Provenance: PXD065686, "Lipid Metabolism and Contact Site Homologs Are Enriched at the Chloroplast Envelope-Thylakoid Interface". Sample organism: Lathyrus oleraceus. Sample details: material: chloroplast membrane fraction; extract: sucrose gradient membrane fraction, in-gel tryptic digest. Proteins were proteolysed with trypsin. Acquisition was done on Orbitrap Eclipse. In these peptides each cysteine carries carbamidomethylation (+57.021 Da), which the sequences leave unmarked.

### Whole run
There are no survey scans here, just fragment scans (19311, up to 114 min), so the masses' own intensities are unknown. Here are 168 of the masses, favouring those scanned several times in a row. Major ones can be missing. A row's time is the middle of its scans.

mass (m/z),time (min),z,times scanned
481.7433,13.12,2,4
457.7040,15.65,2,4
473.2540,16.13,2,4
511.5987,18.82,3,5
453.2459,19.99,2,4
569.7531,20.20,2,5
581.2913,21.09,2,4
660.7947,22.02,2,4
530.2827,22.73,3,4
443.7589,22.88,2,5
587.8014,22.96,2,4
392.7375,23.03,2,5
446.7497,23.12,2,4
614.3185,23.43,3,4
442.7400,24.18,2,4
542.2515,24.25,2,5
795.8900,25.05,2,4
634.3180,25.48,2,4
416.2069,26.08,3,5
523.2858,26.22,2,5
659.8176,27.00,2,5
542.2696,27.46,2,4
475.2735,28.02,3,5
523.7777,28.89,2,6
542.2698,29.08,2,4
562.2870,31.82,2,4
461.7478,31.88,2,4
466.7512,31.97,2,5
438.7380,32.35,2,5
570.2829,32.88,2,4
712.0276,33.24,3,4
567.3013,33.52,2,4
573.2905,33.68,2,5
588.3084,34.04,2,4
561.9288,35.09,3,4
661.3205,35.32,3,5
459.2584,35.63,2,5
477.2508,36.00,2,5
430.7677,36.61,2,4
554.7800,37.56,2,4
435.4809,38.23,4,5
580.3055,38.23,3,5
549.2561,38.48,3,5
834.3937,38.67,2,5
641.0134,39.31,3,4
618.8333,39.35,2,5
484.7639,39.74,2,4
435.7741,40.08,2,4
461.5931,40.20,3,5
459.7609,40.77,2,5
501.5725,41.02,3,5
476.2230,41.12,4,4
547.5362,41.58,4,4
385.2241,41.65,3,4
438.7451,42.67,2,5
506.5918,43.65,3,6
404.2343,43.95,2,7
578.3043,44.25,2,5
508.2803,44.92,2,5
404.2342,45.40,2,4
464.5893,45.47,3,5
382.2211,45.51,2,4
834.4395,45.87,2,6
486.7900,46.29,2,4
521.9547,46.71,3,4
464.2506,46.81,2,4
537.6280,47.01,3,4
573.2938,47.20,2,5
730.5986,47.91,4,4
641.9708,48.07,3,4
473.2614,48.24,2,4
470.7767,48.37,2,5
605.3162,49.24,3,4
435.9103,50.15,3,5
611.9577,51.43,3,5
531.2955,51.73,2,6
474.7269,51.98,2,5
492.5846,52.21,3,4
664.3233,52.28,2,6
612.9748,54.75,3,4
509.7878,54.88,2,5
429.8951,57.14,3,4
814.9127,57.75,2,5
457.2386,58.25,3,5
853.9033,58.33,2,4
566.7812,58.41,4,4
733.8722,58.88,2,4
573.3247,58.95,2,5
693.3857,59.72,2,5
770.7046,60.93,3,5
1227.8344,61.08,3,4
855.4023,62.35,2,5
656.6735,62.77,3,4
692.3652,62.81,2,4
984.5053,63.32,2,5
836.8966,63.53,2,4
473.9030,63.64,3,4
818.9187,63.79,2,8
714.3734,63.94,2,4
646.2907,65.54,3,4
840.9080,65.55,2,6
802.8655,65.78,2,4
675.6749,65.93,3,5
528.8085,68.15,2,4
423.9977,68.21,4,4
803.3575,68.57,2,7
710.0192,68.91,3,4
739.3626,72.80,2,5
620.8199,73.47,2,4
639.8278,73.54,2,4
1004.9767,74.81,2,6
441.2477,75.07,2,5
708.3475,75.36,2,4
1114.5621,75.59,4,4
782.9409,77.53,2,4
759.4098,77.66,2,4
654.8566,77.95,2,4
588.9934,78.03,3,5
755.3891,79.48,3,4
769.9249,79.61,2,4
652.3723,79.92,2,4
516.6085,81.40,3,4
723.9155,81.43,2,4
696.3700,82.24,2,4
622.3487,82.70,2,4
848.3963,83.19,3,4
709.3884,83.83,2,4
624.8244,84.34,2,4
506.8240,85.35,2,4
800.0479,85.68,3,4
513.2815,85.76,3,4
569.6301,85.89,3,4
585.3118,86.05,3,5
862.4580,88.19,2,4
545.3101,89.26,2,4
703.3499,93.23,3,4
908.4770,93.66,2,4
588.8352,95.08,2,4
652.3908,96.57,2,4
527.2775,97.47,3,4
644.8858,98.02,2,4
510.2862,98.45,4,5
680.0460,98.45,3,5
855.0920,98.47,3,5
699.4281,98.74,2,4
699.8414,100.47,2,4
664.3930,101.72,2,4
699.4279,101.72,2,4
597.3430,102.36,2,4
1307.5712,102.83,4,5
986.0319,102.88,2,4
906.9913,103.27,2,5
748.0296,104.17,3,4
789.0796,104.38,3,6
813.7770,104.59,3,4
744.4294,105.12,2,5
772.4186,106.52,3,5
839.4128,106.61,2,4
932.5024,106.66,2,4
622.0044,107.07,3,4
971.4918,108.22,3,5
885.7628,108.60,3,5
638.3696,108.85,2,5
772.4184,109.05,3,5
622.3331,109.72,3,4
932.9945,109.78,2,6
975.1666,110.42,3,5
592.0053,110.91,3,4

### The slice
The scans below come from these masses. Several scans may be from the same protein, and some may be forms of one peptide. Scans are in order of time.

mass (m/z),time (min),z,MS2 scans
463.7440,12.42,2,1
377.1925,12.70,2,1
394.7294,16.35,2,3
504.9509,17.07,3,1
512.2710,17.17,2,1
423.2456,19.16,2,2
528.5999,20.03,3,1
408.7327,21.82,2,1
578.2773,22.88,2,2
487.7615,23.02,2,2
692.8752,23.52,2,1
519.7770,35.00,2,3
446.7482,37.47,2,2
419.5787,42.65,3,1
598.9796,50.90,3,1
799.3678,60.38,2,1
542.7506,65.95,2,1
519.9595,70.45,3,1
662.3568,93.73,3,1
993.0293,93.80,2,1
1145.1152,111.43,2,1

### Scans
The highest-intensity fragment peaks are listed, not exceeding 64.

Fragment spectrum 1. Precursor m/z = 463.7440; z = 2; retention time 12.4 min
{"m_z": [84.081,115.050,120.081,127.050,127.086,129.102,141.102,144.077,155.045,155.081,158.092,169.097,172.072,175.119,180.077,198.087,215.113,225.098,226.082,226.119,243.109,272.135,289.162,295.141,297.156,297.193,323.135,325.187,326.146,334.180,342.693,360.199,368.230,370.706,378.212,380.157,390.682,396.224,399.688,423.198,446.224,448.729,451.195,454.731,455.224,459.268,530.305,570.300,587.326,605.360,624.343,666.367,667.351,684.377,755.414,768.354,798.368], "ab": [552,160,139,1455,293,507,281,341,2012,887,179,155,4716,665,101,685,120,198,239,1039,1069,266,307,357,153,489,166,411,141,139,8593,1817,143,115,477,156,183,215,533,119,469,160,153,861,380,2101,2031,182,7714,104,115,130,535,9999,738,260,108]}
Peptide call: NQPQINGR (confidence 0.99)
From: Uncharacterized protein (KIW84_033299, A0A9D5B2X5)
Fragment ions: 144.08 int NG-CO, 158.09 y1-NH3, 172.07 int NG, 175.12 y1, 215.11 a2, 225.10 b2-H2O, 226.08 b2-NH3, 226.12 int QP, 243.11 b2, 323.14 b3-NH3, 334.18 y6-NH3(2+), 342.69 y6(2+), 451.20 b4-NH3, 459.27 y4, 570.30 y5-NH3, 587.33 y5, 667.35 y6-NH3, 684.38 y6

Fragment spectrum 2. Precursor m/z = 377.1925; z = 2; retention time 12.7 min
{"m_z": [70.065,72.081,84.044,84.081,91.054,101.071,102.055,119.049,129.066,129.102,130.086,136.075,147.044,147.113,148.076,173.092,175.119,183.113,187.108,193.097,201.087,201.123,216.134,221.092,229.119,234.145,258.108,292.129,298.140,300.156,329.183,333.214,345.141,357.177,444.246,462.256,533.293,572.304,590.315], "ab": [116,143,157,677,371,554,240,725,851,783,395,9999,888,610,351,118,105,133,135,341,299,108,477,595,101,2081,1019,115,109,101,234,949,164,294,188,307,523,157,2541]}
Peptide call: YGAEVSK (confidence 0.99)
From: Embryo defective 2759 (KIW84_053394, A0A9D5AIR1)
Fragment ions: 72.08 Imm-V, 84.04 Imm-E-H2O, 84.08 Imm-K-NH3, 101.07 int GA-CO, 102.06 Imm-E, 129.07 int GA, 129.10 y1-H2O, 130.09 y1-NH3, 136.08 Imm-Y, 147.11 y1, 173.09 int AE-CO, 187.11 int VS, 193.10 a2, 201.09 int AE, 201.12 int EV-CO, 216.13 y2-H2O, 221.09 b2, 229.12 int EV, 234.15 y2, 258.11 int GAE, 292.13 b3, 300.16 int AEV, 333.21 y3, 357.18 int GAEV, 444.25 y4-H2O, 462.26 y4, 533.29 y5, 572.30 y6-H2O, 590.32 y6

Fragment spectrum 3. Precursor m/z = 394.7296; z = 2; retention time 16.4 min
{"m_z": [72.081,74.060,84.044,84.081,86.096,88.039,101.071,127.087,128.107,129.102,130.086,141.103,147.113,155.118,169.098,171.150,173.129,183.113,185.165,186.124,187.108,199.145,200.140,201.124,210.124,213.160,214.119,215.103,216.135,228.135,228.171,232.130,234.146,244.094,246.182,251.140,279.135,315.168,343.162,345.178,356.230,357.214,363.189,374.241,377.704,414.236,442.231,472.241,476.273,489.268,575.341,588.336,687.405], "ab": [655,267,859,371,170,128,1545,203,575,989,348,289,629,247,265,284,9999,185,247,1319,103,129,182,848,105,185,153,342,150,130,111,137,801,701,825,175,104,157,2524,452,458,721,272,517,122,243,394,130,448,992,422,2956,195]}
Peptide call: TVVDQVK (confidence 0.90)
From: Protein hhl1 (KIW84_052824, A0A9D4WT78)
Fragment ions: 72.08 Imm-V, 74.06 a1, 84.04 Imm-Q-NH3, 84.08 Imm-K-NH3, 88.04 Imm-D, 101.07 Imm-Q, 129.10 y1-H2O, 130.09 y1-NH3, 147.11 y1, 171.15 int VV-CO, 173.13 a2, 183.11 b2-H2O, 187.11 int VD-CO, 199.15 int VV, 200.14 int QV-CO, 201.12 b2, 215.10 int VD, 228.14 int QV, 228.17 y2-H2O, 244.09 int DQ, 246.18 y2, 343.16 int VDQ, 356.23 y3-H2O, 357.21 y3-NH3, 374.24 y3, 442.23 int VVDQ, 472.24 y4-NH3, 489.27 y4, 588.34 y5, 687.41 y6

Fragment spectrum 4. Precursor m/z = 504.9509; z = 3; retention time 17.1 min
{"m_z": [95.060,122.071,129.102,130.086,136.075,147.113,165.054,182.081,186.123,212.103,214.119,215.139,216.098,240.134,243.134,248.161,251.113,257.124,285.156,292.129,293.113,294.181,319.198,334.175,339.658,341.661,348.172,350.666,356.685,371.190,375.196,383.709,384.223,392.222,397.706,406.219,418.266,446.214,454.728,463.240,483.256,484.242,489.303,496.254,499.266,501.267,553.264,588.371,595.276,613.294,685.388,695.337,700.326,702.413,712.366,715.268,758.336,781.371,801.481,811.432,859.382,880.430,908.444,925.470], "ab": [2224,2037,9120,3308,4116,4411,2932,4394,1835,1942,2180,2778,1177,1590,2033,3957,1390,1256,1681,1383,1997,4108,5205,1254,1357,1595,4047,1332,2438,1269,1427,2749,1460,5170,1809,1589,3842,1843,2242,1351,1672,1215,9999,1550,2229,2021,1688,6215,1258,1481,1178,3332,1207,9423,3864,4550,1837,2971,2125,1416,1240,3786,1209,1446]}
Peptide call: KEKDPNVNVAVATK (confidence 0.99)
From: NADP-dependent oxidoreductase domain-containing protein (KIW84_055380, A0A9D4X078)
Fragment ions: 129.10 y1-H2O, 130.09 y1-NH3, 147.11 y1, 186.12 int NV-CO, 212.10 int PN, 214.12 int NV, 240.13 b2-H2O, 248.16 y2, 285.16 int NVA, 319.20 y3, 348.17 b6-NH3(2+), 356.69 b6(2+), 384.22 int VNVA, 397.71 b7-NH3(2+), 406.22 b7(2+), 418.27 y4, 454.73 b8-NH3(2+), 463.24 b8(2+), 483.26 b4-H2O, 484.24 b4-NH3, 489.30 y5, 501.27 b4, 588.37 y6, 685.39 y7-NH3, 695.34 b6-NH3, 702.41 y7, 712.37 b6, 801.48 y8, 811.43 b7, 908.44 b8-NH3, 925.47 b8

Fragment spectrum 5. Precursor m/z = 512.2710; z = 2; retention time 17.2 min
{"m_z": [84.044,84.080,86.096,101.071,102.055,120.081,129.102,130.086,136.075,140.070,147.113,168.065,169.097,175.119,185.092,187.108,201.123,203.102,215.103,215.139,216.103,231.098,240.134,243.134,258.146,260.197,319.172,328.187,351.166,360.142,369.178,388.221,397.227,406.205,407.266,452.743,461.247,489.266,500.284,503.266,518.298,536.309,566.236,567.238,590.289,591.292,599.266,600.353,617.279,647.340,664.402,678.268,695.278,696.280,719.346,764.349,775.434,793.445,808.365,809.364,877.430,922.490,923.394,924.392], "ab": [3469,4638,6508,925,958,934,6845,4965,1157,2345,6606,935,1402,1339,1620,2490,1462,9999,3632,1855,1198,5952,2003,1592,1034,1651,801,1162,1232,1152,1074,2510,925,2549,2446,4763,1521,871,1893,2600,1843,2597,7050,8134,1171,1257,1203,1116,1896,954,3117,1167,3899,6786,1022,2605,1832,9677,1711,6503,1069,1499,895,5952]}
Peptide call: TEEKEFLK (confidence 0.99)
From: Protein translocase subunit SecA (KIW84_052581, A0A9D5AFF7)
Fragment ions: 84.04 Imm-E-H2O, 84.08 Imm-K-NH3, 86.10 Imm-L/I, 102.06 Imm-E, 120.08 Imm-F, 129.10 y1-H2O, 130.09 y1-NH3, 147.11 y1, 203.10 a2, 231.10 b2, 240.13 int EK-H2O, 258.15 int EK, 260.20 y2, 360.14 b3, 388.22 y6-H2O(2+), 397.23 y6(2+), 407.27 y3, 452.74 y7-H2O(2+), 503.27 precursor-H2O(2+), 518.30 y4-H2O, 536.31 y4, 599.27 b5-H2O, 617.28 b5, 664.40 y5, 764.35 b6, 775.43 y6-H2O, 793.45 y6, 877.43 b7, 922.49 y7
Likely co-fragmented peptide: VDLECSSGR (2+, m/z 511.73): 175.12 y1, 215.10 b2, 319.17 y3, 328.19 b3, 406.21 y4, 566.24 y5, 695.28 y6, 808.37 y7, 923.39 y8

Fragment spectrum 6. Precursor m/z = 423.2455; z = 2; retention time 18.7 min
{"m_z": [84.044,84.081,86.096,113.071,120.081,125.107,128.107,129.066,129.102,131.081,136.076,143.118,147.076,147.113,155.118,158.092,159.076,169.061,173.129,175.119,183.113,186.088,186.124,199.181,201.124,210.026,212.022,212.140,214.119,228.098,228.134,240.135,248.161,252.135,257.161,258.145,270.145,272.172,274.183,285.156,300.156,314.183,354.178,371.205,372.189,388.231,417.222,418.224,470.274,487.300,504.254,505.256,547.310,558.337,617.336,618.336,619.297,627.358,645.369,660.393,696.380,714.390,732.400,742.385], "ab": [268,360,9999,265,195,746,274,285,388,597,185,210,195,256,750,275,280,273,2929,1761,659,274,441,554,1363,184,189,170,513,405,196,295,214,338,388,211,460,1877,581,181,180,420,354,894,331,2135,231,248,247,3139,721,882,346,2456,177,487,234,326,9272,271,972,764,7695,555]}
Peptide call: LSSAVNVR (confidence 0.99)
From: Protein translocase subunit SecA (KIW84_052581, A0A9D5AFF7)
Fragment ions: 86.10 Imm-L/I, 131.08 int SA-CO, 158.09 y1-NH3, 159.08 int SA, 173.13 a2, 175.12 y1, 183.11 b2-H2O, 186.12 int VN-CO, 201.12 b2, 214.12 int VN, 240.14 int SAV-H2O, 257.16 y2-NH3, 258.15 int SAV, 270.15 b3-H2O, 285.16 int AVN, 314.18 y6-H2O(2+), 371.21 y3-NH3, 372.19 int SAVN, 388.23 y3, 470.27 y4-NH3, 487.30 y4, 558.34 y5, 627.36 y6-H2O, 645.37 y6, 714.39 y7-H2O, 732.40 y7
Likely co-fragmented peptide: GGLLSGGQR (2+, m/z 422.74): 228.13 b3, 417.22 y4, 504.25 y5, 617.34 y6

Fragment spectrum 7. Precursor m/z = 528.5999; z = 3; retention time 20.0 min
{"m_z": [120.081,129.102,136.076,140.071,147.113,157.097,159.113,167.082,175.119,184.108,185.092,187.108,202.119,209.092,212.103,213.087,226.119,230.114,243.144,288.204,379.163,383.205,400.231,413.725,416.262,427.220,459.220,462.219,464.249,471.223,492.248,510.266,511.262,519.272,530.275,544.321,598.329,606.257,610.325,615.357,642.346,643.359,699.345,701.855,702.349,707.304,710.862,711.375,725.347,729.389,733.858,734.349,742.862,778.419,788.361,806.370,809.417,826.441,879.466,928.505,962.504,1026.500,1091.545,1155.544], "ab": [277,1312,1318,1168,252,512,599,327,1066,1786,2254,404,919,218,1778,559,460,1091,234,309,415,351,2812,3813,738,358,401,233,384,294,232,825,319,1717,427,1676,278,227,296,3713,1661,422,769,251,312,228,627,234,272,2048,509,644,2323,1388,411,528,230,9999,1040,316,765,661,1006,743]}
Peptide call: VSNKEM(+15.99)TYAQQLR (confidence 0.99)
From: Uncharacterized protein (KIW84_070030, A0A9D4ZRL5)
Fragment ions: 136.08 Imm-Y, 159.11 a2, 175.12 y1, 187.11 b2, 288.20 y2, 416.26 y3, 459.22 int SNKE, 544.32 y4, 598.33 y5-NH3, 615.36 y5, 699.35 y11(2+), 710.86 y12-CH4SO(2+), 733.86 y12-H2O(2+), 734.35 y12-NH3(2+), 742.86 y12(2+), 778.42 y6, 788.36 b7-H2O, 806.37 b7, 879.47 y7, 962.50 y8-CH4SO, 1026.50 y8, 1091.55 y9-CH4SO, 1155.54 y9

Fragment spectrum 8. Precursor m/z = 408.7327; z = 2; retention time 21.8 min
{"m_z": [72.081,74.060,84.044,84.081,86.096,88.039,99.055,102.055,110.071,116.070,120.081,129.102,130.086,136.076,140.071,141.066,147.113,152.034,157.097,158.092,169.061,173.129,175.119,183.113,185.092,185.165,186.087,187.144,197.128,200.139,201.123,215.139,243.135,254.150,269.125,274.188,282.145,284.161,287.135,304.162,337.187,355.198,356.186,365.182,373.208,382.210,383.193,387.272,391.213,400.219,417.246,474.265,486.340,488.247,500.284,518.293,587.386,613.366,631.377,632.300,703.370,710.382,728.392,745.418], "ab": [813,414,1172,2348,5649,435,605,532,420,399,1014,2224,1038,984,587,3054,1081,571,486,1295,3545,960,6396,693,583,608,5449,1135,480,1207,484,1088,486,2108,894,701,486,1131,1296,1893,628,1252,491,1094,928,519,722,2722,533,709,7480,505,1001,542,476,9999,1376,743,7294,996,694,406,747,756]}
Peptide call: ANLTIER (confidence 0.99)
From: ABC transporter F member 5 (KIW84_052087, A0A9D5AEN5)
Fragment ions: 74.06 Imm-T, 84.04 Imm-E-H2O, 86.10 Imm-L/I, 102.06 Imm-E, 158.09 a2, 169.06 b2-NH3, 175.12 y1, 186.09 b2, 187.14 int LT-CO, 197.13 int LT-H2O, 215.14 int LT, 243.14 int IE, 282.15 b3-NH3, 287.14 y2-NH3, 304.16 y2, 382.21 b4-H2O, 383.19 b4-NH3, 400.22 b4, 417.25 y3, 500.28 y4-H2O, 518.29 y4, 613.37 y5-H2O, 631.38 y5, 728.39 y6-NH3, 745.42 y6

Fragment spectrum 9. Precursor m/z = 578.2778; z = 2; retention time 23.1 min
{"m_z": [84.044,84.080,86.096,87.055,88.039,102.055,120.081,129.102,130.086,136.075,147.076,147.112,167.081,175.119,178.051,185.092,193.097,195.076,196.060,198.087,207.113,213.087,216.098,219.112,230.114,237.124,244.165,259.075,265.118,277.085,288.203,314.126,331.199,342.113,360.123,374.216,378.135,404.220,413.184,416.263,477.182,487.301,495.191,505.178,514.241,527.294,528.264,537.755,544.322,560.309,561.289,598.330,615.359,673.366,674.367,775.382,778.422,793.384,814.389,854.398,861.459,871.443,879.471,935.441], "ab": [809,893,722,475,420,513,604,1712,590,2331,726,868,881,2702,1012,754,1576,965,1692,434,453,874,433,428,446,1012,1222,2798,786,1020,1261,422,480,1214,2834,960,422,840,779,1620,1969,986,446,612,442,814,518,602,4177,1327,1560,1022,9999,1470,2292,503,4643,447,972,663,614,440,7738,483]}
Relative to scan 7, this peptide measures about 428.24 Da lighter. Recurring here: that scan's y1, y2, y3, y4, y5, y6 and y7. Moved by the same mass: that scan's b7 to 378.14 (b3 here).
Peptide call: EM(+15.99)TYAQQLR (confidence 0.99)
From: Uncharacterized protein (KIW84_070030, A0A9D4ZRL5)
Fragment ions: 84.04 Imm-E-H2O, 86.10 Imm-L/I, 102.06 a1, 136.08 Imm-Y, 175.12 y1, 213.09 b2-CH4SO, 237.12 int TY-CO, 259.08 b2-H2O, 265.12 int TY, 277.09 b2, 288.20 y2, 360.12 b3-H2O, 378.14 b3, 416.26 y3, 527.29 y4-NH3, 544.32 y4, 598.33 y5-NH3, 615.36 y5, 778.42 y6, 861.46 y7-H2O, 879.47 y7

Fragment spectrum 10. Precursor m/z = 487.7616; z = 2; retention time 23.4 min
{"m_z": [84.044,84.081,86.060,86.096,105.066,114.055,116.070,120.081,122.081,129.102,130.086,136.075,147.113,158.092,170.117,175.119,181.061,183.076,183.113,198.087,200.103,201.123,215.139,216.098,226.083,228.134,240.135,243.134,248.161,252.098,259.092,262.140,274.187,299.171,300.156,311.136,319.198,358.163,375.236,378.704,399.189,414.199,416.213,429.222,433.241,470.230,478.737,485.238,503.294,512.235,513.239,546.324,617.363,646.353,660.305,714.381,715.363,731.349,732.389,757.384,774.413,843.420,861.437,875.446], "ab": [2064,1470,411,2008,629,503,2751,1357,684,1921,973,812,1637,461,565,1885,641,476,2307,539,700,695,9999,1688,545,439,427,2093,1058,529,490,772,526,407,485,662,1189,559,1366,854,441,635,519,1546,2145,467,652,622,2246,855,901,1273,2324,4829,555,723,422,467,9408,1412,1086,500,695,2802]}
Peptide call: IEDALNATK (confidence 0.99)
From: Chaperonin 60 subunit beta 4, chloroplastic (KIW84_022731, A0A9D4YCD6)
Fragment ions: 84.04 Imm-E-H2O, 84.08 Imm-K-NH3, 86.10 Imm-L/I, 129.10 y1-H2O, 130.09 y1-NH3, 147.11 y1, 215.14 a2, 228.13 int LN, 243.13 b2, 248.16 y2, 299.17 int ALN, 300.16 int DAL, 319.20 y3, 358.16 b3, 414.20 int DALN, 416.21 y4-NH3, 433.24 y4, 546.32 y5, 617.36 y6, 714.38 y7-H2O, 715.36 y7-NH3, 732.39 y7, 843.42 y8-H2O, 861.44 y8

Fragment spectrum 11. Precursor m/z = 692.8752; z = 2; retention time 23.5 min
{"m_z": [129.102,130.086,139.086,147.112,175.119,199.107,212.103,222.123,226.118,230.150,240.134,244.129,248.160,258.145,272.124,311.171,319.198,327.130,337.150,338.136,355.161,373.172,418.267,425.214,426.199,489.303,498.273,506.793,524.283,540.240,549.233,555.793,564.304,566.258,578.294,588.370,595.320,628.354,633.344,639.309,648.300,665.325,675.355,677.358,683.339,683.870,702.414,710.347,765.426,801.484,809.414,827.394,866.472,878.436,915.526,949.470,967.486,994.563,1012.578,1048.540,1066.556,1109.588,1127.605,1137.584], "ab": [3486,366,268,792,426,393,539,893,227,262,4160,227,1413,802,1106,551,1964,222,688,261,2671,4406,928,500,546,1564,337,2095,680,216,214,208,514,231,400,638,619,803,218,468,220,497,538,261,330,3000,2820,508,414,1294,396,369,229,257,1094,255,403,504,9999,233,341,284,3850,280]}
Against scan 4, the neutral mass is about 128.10 Da lighter. Shared peaks include scan 4's y1, y2, y3, y4, y5, y6, y7 and y8. Shifted by that mass: scan 4's b4 to 373.17 (b3 here), b7 to 683.34 (b6 here).
Peptide call: EKDPNVNVAVATK (confidence 0.99)
From: NADP-dependent oxidoreductase domain-containing protein (KIW84_055380, A0A9D4X078)
Fragment ions: 129.10 y1-H2O, 130.09 y1-NH3, 147.11 y1, 212.10 int PN, 230.15 a2, 240.13 b2-H2O, 244.13 int KD, 248.16 y2, 258.15 b2, 311.17 int PNV, 319.20 y3, 327.13 int DPN, 355.16 b3-H2O, 373.17 b3, 418.27 y4, 425.21 int PNVN, 426.20 int DPNV, 489.30 y5, 506.79 y10(2+), 524.28 int PNVNV, 555.79 y11-NH3(2+), 564.30 y11(2+), 566.26 b5-H2O, 588.37 y6, 595.32 int PNVNVA, 628.35 y12(2+), 665.33 b6-H2O, 683.34 b6, 683.87 precursor-H2O(2+), 702.41 y7, 801.48 y8, 878.44 b8-H2O, 915.53 y9, 949.47 b9-H2O, 967.49 b9, 994.56 y10-H2O, 1012.58 y10, 1048.54 b10-H2O, 1066.56 b10, 1109.59 y11-H2O, 1127.61 y11, 1137.58 b11

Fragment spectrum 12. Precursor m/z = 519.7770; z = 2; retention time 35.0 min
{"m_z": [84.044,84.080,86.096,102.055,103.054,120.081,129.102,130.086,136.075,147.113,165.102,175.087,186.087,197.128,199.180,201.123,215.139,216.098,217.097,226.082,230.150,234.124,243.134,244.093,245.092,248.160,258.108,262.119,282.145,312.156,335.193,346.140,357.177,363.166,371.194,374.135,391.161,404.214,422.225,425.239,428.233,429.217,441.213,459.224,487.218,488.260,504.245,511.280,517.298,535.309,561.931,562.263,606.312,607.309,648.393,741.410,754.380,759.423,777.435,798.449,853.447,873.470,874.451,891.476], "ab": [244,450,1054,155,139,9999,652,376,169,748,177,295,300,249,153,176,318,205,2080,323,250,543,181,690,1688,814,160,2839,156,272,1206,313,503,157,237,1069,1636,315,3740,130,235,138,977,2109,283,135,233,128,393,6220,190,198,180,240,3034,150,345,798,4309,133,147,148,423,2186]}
Peptide call: FNEIISSTK (confidence 0.99)
From: ATP synthase subunit alpha, chloroplastic (atpA, P08215)
Fragment ions: 84.04 Imm-E-H2O, 84.08 Imm-K-NH3, 86.10 Imm-L/I, 102.06 Imm-E, 120.08 Imm-F, 129.10 y1-H2O, 130.09 y1-NH3, 147.11 y1, 201.12 int IS, 215.14 int EI-CO, 216.10 int NE-CO, 226.08 int NE-H2O, 230.15 y2-H2O, 234.12 a2, 243.13 int EI, 244.09 int NE, 245.09 b2-NH3, 248.16 y2, 262.12 b2, 335.19 y3, 357.18 int NEI, 363.17 a3, 374.14 b3-NH3, 391.16 b3, 404.21 y4-H2O, 422.23 y4, 487.22 b4-NH3, 504.25 b4, 517.30 y5-H2O, 535.31 y5, 648.39 y6, 759.42 y7-H2O, 777.44 y7, 873.47 y8-H2O, 874.45 y8-NH3, 891.48 y8

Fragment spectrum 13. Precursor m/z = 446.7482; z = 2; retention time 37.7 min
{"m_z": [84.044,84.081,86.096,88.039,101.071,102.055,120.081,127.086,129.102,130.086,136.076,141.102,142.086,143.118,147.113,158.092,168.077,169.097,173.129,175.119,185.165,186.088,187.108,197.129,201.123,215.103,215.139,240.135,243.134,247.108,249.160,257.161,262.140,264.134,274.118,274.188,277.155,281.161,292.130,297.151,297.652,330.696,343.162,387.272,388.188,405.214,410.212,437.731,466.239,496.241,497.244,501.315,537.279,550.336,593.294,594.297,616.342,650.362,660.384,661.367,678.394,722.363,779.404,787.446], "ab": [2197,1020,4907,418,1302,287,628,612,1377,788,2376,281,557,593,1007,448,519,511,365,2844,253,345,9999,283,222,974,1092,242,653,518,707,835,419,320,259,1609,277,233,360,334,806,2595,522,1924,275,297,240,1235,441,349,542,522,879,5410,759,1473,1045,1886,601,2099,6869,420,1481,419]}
Peptide call: DVQYIVR (confidence 0.95)
From: Protein translocase subunit SecA (KIW84_052581, A0A9D5AFF7)
Fragment ions: 84.04 Imm-Q-NH3, 86.10 Imm-L/I, 88.04 a1, 101.07 Imm-Q, 136.08 Imm-Y, 158.09 y1-NH3, 175.12 y1, 187.11 a2, 215.10 b2, 249.16 int YI-CO, 257.16 y2-NH3, 264.13 int QY-CO, 274.19 y2, 277.16 int YI, 292.13 int QY, 343.16 b3, 387.27 y3, 405.21 int QYI, 550.34 y4, 661.37 y5-NH3, 678.39 y5
Likely co-fragmented peptide: LELAQYR (2+, m/z 446.75): 243.13 b2, 466.24 y3, 537.28 y4, 650.36 y5, 779.40 y6

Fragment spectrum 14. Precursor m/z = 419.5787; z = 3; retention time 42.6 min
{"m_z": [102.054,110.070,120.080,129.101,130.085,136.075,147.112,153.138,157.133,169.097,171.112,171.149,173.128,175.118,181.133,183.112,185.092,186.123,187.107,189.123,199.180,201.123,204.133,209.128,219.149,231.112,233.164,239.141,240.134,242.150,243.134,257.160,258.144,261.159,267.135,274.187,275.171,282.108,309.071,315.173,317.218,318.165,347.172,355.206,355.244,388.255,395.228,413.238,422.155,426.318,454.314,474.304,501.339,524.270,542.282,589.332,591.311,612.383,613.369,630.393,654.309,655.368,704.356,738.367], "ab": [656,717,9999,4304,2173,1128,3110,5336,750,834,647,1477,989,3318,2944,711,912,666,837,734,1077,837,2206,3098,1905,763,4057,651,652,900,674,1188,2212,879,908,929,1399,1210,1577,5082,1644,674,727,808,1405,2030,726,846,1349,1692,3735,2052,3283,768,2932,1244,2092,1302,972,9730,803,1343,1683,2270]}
Peptide call: VVQTDGGVLLQK (confidence 0.90)
From: Plastid-lipid-associated protein 8 (KIW84_060874, A0A9D4W436)
Fragment ions: 129.10 y1-H2O, 130.09 y1-NH3, 147.11 y1, 171.15 a2, 181.13 b2-H2O, 257.16 y2-H2O, 258.14 y2-NH3, 275.17 y2, 388.26 y3, 501.34 y4, 738.37 b8-H2O

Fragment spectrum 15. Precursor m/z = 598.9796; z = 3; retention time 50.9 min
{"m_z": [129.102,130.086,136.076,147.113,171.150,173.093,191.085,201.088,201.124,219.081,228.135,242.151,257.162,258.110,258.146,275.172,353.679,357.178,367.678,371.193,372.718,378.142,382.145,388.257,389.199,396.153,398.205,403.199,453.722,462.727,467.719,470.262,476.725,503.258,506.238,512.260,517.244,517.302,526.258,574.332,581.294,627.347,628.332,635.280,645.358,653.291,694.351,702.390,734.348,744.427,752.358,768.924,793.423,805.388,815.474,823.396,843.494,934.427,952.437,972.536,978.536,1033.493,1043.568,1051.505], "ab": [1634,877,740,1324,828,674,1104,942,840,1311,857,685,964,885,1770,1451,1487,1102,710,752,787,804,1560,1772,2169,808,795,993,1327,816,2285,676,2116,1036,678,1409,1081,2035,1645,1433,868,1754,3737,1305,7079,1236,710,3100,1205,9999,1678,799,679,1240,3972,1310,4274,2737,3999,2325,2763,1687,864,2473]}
Peptide call: EEHKEVAEVVQELQK (confidence 0.99)
From: Plastid-lipid-associated protein 8 (KIW84_060874, A0A9D4W436)
Fragment ions: 129.10 y1-H2O, 130.09 y1-NH3, 147.11 y1, 173.09 int AE-CO, 201.09 int AE, 228.14 int VQ, 242.15 int LQ, 257.16 y2-H2O, 258.11 int QE, 258.15 y2-NH3, 275.17 y2, 357.18 int VQE, 367.68 b6-H2O(2+), 371.19 int QEL, 372.72 y6(2+), 378.14 b3-H2O, 388.26 y3, 396.15 b3, 403.20 b7-H2O(2+), 467.72 b8-H2O(2+), 470.26 int VQEL, 476.73 b8(2+), 506.24 b4-H2O, 517.30 y4, 526.26 b9(2+), 627.35 y5-H2O, 628.33 y5-NH3, 635.28 b5-H2O, 645.36 y5, 653.29 b5, 734.35 b6-H2O, 744.43 y6, 752.36 b6, 768.92 y13(2+), 805.39 b7-H2O, 823.40 b7, 843.49 y7, 934.43 b8-H2O, 952.44 b8, 972.54 y8, 1033.49 b9-H2O, 1043.57 y9, 1051.51 b9

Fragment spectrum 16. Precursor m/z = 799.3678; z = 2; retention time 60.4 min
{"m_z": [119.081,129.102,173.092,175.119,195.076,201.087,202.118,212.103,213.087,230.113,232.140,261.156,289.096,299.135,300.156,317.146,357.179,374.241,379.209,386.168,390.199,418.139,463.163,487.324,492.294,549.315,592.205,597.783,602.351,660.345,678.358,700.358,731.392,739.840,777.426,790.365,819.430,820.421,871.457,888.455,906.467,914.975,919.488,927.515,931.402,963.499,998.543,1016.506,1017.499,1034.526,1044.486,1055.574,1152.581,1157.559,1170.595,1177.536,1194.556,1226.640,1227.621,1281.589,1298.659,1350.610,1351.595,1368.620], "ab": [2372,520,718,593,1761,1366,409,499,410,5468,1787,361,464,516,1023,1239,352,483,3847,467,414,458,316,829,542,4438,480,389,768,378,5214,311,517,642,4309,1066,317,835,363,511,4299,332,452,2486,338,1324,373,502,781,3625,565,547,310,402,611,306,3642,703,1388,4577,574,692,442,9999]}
Peptide call: TQSSCQEVEGIFGR (confidence 0.99)
From: Embryo defective 2759 (KIW84_053394, A0A9D5AIR1)
Fragment ions: 175.12 y1, 202.12 a2, 212.10 b2-H2O, 213.09 b2-NH3, 230.11 b2, 232.14 y2, 289.10 int CQ, 299.14 b3-H2O, 300.16 int EGI, 317.15 b3, 357.18 int QEV, 379.21 y3, 386.17 b4-H2O, 418.14 int CQE, 463.16 int QSSC, 492.29 y4, 549.32 y5, 597.78 y10(2+), 660.35 y6-H2O, 678.36 y6, 739.84 y13-H2O(2+), 777.43 y7, 790.37 precursor-H2O(2+), 888.46 y8-H2O, 906.47 y8, 1017.50 y9-NH3, 1034.53 y9, 1177.54 y10-NH3, 1194.56 y10, 1281.59 y11, 1350.61 y12-H2O, 1351.60 y12-NH3, 1368.62 y12
Likely co-fragmented peptide: EAEEKTEGGILLPSTAQSKPQGGEVVAVGEGK (4+, m/z 799.67): 201.09 b2, 390.20 y4, 931.40 b9, 1044.49 b10, 1226.64 y13

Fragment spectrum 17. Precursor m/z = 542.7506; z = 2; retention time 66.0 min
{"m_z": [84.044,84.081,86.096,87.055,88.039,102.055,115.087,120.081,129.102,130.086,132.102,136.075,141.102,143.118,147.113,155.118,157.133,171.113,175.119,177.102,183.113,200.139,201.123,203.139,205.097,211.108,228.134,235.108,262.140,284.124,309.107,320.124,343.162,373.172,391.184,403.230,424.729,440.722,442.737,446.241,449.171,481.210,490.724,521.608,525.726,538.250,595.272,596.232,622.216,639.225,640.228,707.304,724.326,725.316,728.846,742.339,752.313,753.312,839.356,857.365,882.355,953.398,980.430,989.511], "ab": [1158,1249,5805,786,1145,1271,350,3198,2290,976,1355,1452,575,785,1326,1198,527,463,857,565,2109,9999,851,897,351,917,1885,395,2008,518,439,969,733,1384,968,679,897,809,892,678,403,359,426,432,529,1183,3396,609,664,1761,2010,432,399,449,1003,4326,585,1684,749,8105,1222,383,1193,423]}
Peptide call: NLDFGFEDK (confidence 0.99)
From: ABC transporter F member 5 (KIW84_052087, A0A9D5AEN5)
Fragment ions: 84.04 Imm-E-H2O, 84.08 Imm-K-NH3, 86.10 Imm-L/I, 87.06 a1, 88.04 Imm-D, 102.06 Imm-E, 120.08 Imm-F, 129.10 y1-H2O, 130.09 y1-NH3, 147.11 y1, 177.10 int FG-CO, 200.14 a2, 205.10 int FG, 211.11 b2-NH3, 228.13 b2, 262.14 y2, 320.12 int DFG, 343.16 b3, 373.17 y3-H2O, 391.18 y3, 481.21 int FGFE, 538.25 y4, 595.27 y5, 724.33 y6-H2O, 725.32 y6-NH3, 742.34 y6, 839.36 y7-H2O, 857.37 y7

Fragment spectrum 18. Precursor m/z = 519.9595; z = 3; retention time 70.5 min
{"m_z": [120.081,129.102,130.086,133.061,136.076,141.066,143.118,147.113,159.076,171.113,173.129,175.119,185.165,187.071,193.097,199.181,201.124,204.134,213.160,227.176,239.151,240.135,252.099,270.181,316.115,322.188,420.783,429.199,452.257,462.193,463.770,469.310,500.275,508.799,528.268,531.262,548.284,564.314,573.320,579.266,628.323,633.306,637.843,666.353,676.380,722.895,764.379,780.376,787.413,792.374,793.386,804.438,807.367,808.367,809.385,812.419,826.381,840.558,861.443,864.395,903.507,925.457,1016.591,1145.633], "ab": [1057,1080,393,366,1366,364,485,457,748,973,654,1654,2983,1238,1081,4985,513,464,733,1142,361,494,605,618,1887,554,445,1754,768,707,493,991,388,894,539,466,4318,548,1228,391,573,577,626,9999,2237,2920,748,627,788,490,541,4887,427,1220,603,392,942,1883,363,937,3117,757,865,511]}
Peptide call: LLGEELVQKPFER (confidence 0.99)
From: ABC transporter F member 5 (KIW84_052087, A0A9D5AEN5)
Fragment ions: 120.08 Imm-F, 143.12 int LG-CO, 159.08 int GE-CO, 171.11 int LG, 175.12 y1, 185.17 int LV-CO, 187.07 int GE, 199.18 a2, 213.16 int LV, 227.18 b2, 316.12 int GEE, 429.20 int LGEE, 452.26 y7(2+), 508.80 y8(2+), 531.26 y4-NH3, 548.28 y4, 564.31 y9-H2O(2+), 573.32 y9(2+), 637.84 y10(2+), 666.35 y11(2+), 676.38 y5, 722.90 y12(2+), 787.41 y6-NH3, 804.44 y6, 903.51 y7, 1016.59 y8, 1145.63 y9

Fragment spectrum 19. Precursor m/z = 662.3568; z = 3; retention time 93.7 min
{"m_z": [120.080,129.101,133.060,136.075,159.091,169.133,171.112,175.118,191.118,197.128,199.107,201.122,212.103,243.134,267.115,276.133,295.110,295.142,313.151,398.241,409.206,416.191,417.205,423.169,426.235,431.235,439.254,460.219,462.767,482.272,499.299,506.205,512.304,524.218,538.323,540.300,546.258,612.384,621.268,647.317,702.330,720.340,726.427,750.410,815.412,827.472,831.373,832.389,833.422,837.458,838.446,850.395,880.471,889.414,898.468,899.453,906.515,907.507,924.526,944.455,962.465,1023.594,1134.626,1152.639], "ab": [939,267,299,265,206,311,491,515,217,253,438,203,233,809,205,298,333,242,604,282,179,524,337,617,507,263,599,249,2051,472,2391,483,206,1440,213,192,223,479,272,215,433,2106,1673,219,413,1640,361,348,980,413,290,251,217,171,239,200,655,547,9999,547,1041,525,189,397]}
Peptide call: M(+15.99)FQTPVIEVPTNLPNIR (confidence 0.99)
From: Protein translocase subunit SecA (KIW84_052581, A0A9D5AFF7)
Fragment ions: 120.08 Imm-F, 169.13 int PV-CO, 171.11 int TP-CO, 175.12 y1, 197.13 int PV, 199.11 int TP, 212.10 int PN, 243.13 int IE, 267.12 a2, 276.13 int FQ, 295.11 b2, 295.14 int PTN-H2O, 313.15 int PTN, 423.17 b3, 426.24 int QTPV, 439.25 int PVIE, 460.22 b4-CH4SO, 462.77 y8(2+), 482.27 y4-NH3, 499.30 y4, 506.21 b4-H2O, 512.30 y9(2+), 524.22 b4, 538.32 int PVIEV, 612.38 y5, 621.27 b5, 702.33 b6-H2O, 720.34 b6, 726.43 y6, 815.41 b7-H2O, 827.47 y7, 833.42 b7, 837.46 y15-NH3(2+), 898.47 b8-CH4SO, 906.52 y8-H2O, 907.51 y8-NH3, 924.53 y8, 944.46 b8-H2O, 962.47 b8, 1023.59 y9, 1134.63 y10-H2O, 1152.64 y10

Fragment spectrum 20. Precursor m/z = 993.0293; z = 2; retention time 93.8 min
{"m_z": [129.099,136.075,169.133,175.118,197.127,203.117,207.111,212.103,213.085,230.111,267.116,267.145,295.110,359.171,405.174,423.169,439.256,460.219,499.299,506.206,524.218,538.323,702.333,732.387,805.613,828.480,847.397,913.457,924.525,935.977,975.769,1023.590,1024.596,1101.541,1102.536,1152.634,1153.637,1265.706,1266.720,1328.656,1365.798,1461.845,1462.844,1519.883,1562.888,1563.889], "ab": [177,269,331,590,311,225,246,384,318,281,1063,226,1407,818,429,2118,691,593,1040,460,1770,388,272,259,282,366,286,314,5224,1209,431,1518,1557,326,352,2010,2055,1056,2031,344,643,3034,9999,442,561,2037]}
Same neutral mass as scan 19, at another charge and at about the same time. Recurring here: that scan's b2, b3, b4, y1, y4, y8, y9 and y10.
Peptide call: M(+15.99)FQTPVIEVPTNLPNIR (confidence 0.99)
From: Protein translocase subunit SecA (KIW84_052581, A0A9D5AFF7)
Fragment ions: 169.13 int PV-CO, 175.12 y1, 197.13 int PV, 212.10 int PN, 230.11 int QT, 267.12 a2, 295.11 b2, 359.17 b3-CH4SO, 423.17 b3, 439.26 int PVIE, 460.22 b4-CH4SO, 499.30 y4, 506.21 b4-H2O, 524.22 b4, 538.32 int PVIEV, 702.33 b6-H2O, 924.53 y8, 1023.59 y9, 1024.60 y9 13C, 1152.63 y10, 1153.64 y10 13C, 1265.71 y11, 1461.85 y13, 1562.89 y14

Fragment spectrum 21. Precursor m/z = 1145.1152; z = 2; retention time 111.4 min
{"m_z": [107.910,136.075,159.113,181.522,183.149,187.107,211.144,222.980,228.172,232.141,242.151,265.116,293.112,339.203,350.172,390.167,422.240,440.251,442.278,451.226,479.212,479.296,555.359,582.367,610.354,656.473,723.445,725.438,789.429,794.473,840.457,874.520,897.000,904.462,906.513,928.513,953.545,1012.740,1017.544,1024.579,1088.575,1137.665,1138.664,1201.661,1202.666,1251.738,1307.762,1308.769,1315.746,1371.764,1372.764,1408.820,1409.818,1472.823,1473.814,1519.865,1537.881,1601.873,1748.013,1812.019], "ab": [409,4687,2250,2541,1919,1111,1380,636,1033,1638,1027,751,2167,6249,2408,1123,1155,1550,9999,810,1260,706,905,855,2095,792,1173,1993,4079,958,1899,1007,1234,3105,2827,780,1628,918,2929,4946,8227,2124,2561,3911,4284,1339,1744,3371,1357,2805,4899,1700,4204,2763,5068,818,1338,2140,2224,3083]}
Peptide call: SVYEPLQTGLIAIDSM(+15.99)IPIGR (confidence 0.99)
From: ATP synthase subunit alpha, chloroplastic (atpA, P08215)
Fragment ions: 136.08 Imm-Y, 159.11 a2, 187.11 b2, 232.14 y2, 339.20 int PLQ, 350.17 b3, 390.17 int YEP, 440.25 int PLQT, 442.28 y4, 479.21 b4, 555.36 y5, 610.35 int PLQTGL, 789.43 y7, 840.46 y8-CH4SO, 897.00 y17-H2O(2+), 904.46 y8, 953.55 y9-CH4SO, 1017.54 y9, 1024.58 y10-CH4SO, 1088.58 b10, 1137.67 y11-CH4SO, 1138.66 y11-CH4SO 13C, 1201.66 b11, 1202.67 b11 13C, 1307.76 y13-CH4SO, 1371.76 y13, 1408.82 y14-CH4SO, 1472.82 y14

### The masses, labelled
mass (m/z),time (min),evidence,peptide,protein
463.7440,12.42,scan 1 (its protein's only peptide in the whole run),NQPQINGR,Uncharacterized protein (A0A9D5B2X5) (rests on one peptide)
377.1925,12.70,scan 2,YGAEVSK,Embryo defective 2759 (A0A9D5AIR1)
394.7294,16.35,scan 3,TVVDQVK,Protein hhl1 (A0A9D4WT78)
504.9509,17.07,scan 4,KEKDPNVNVAVATK,NADP-dependent oxidoreductase domain-containing protein (A0A9D4X078)
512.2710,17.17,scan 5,TEEKEFLK,Protein translocase subunit SecA (A0A9D5AFF7)
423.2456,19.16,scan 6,LSSAVNVR,Protein translocase subunit SecA (A0A9D5AFF7)
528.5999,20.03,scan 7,VSNKEM(+15.99)TYAQQLR,Uncharacterized protein (A0A9D4ZRL5)
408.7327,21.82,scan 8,ANLTIER,ABC transporter F member 5 (A0A9D5AEN5)
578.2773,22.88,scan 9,EM(+15.99)TYAQQLR,Uncharacterized protein (A0A9D4ZRL5)
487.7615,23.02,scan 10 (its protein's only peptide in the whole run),IEDALNATK,"Chaperonin 60 subunit beta 4, chloroplastic (A0A9D4YCD6) (rests on one peptide)"
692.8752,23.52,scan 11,EKDPNVNVAVATK,NADP-dependent oxidoreductase domain-containing protein (A0A9D4X078)
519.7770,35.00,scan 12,FNEIISSTK,atpA
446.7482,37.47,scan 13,DVQYIVR,Protein translocase subunit SecA (A0A9D5AFF7)
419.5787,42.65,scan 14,VVQTDGGVLLQK,Plastid-lipid-associated protein 8 (A0A9D4W436)
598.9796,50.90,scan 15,EEHKEVAEVVQELQK,Plastid-lipid-associated protein 8 (A0A9D4W436)
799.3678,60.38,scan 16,TQSSCQEVEGIFGR,Embryo defective 2759 (A0A9D5AIR1)
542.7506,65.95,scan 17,NLDFGFEDK,ABC transporter F member 5 (A0A9D5AEN5)
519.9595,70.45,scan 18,LLGEELVQKPFER,ABC transporter F member 5 (A0A9D5AEN5)
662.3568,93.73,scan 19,M(+15.99)FQTPVIEVPTNLPNIR,Protein translocase subunit SecA (A0A9D5AFF7)
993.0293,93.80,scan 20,M(+15.99)FQTPVIEVPTNLPNIR,Protein translocase subunit SecA (A0A9D5AFF7)
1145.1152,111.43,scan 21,SVYEPLQTGLIAIDSM(+15.99)IPIGR,atpA

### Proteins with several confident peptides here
- Scans 2 and 16: 2 peptides of Embryo defective 2759 (KIW84_053394, A0A9D5AIR1). These scans cover residues 138-151 and 205-211 of its 331 residues.
- Scans 4 and 11: 2 peptides of NADP-dependent oxidoreductase domain-containing protein (KIW84_055380, A0A9D4X078). These scans cover residues 147-160 of its 393 residues.
- Scans 5, 6, 13, 19 and 20: 4 peptides of Protein translocase subunit SecA (KIW84_052581, A0A9D5AFF7). These scans cover residues 414-420, 487-511 and 1043-1050 of its 1099 residues.
- Scans 7 and 9: 2 peptides of Uncharacterized protein (KIW84_070030, A0A9D4ZRL5). These scans cover residues 148-160 of its 192 residues.
- Scans 8, 17 and 18: 3 peptides of ABC transporter F member 5 (KIW84_052087, A0A9D5AEN5). These scans cover residues 405-417, 439-447 and 453-459 of its 702 residues.
- Scans 12 and 21: 2 peptides of ATP synthase subunit alpha, chloroplastic (atpA, P08215). These scans cover residues 142-162 and 472-480 of its 501 residues.
- Scans 14 and 15: 2 peptides of Plastid-lipid-associated protein 8 (KIW84_060874, A0A9D4W436). These scans cover residues 67-93 of its 229 residues.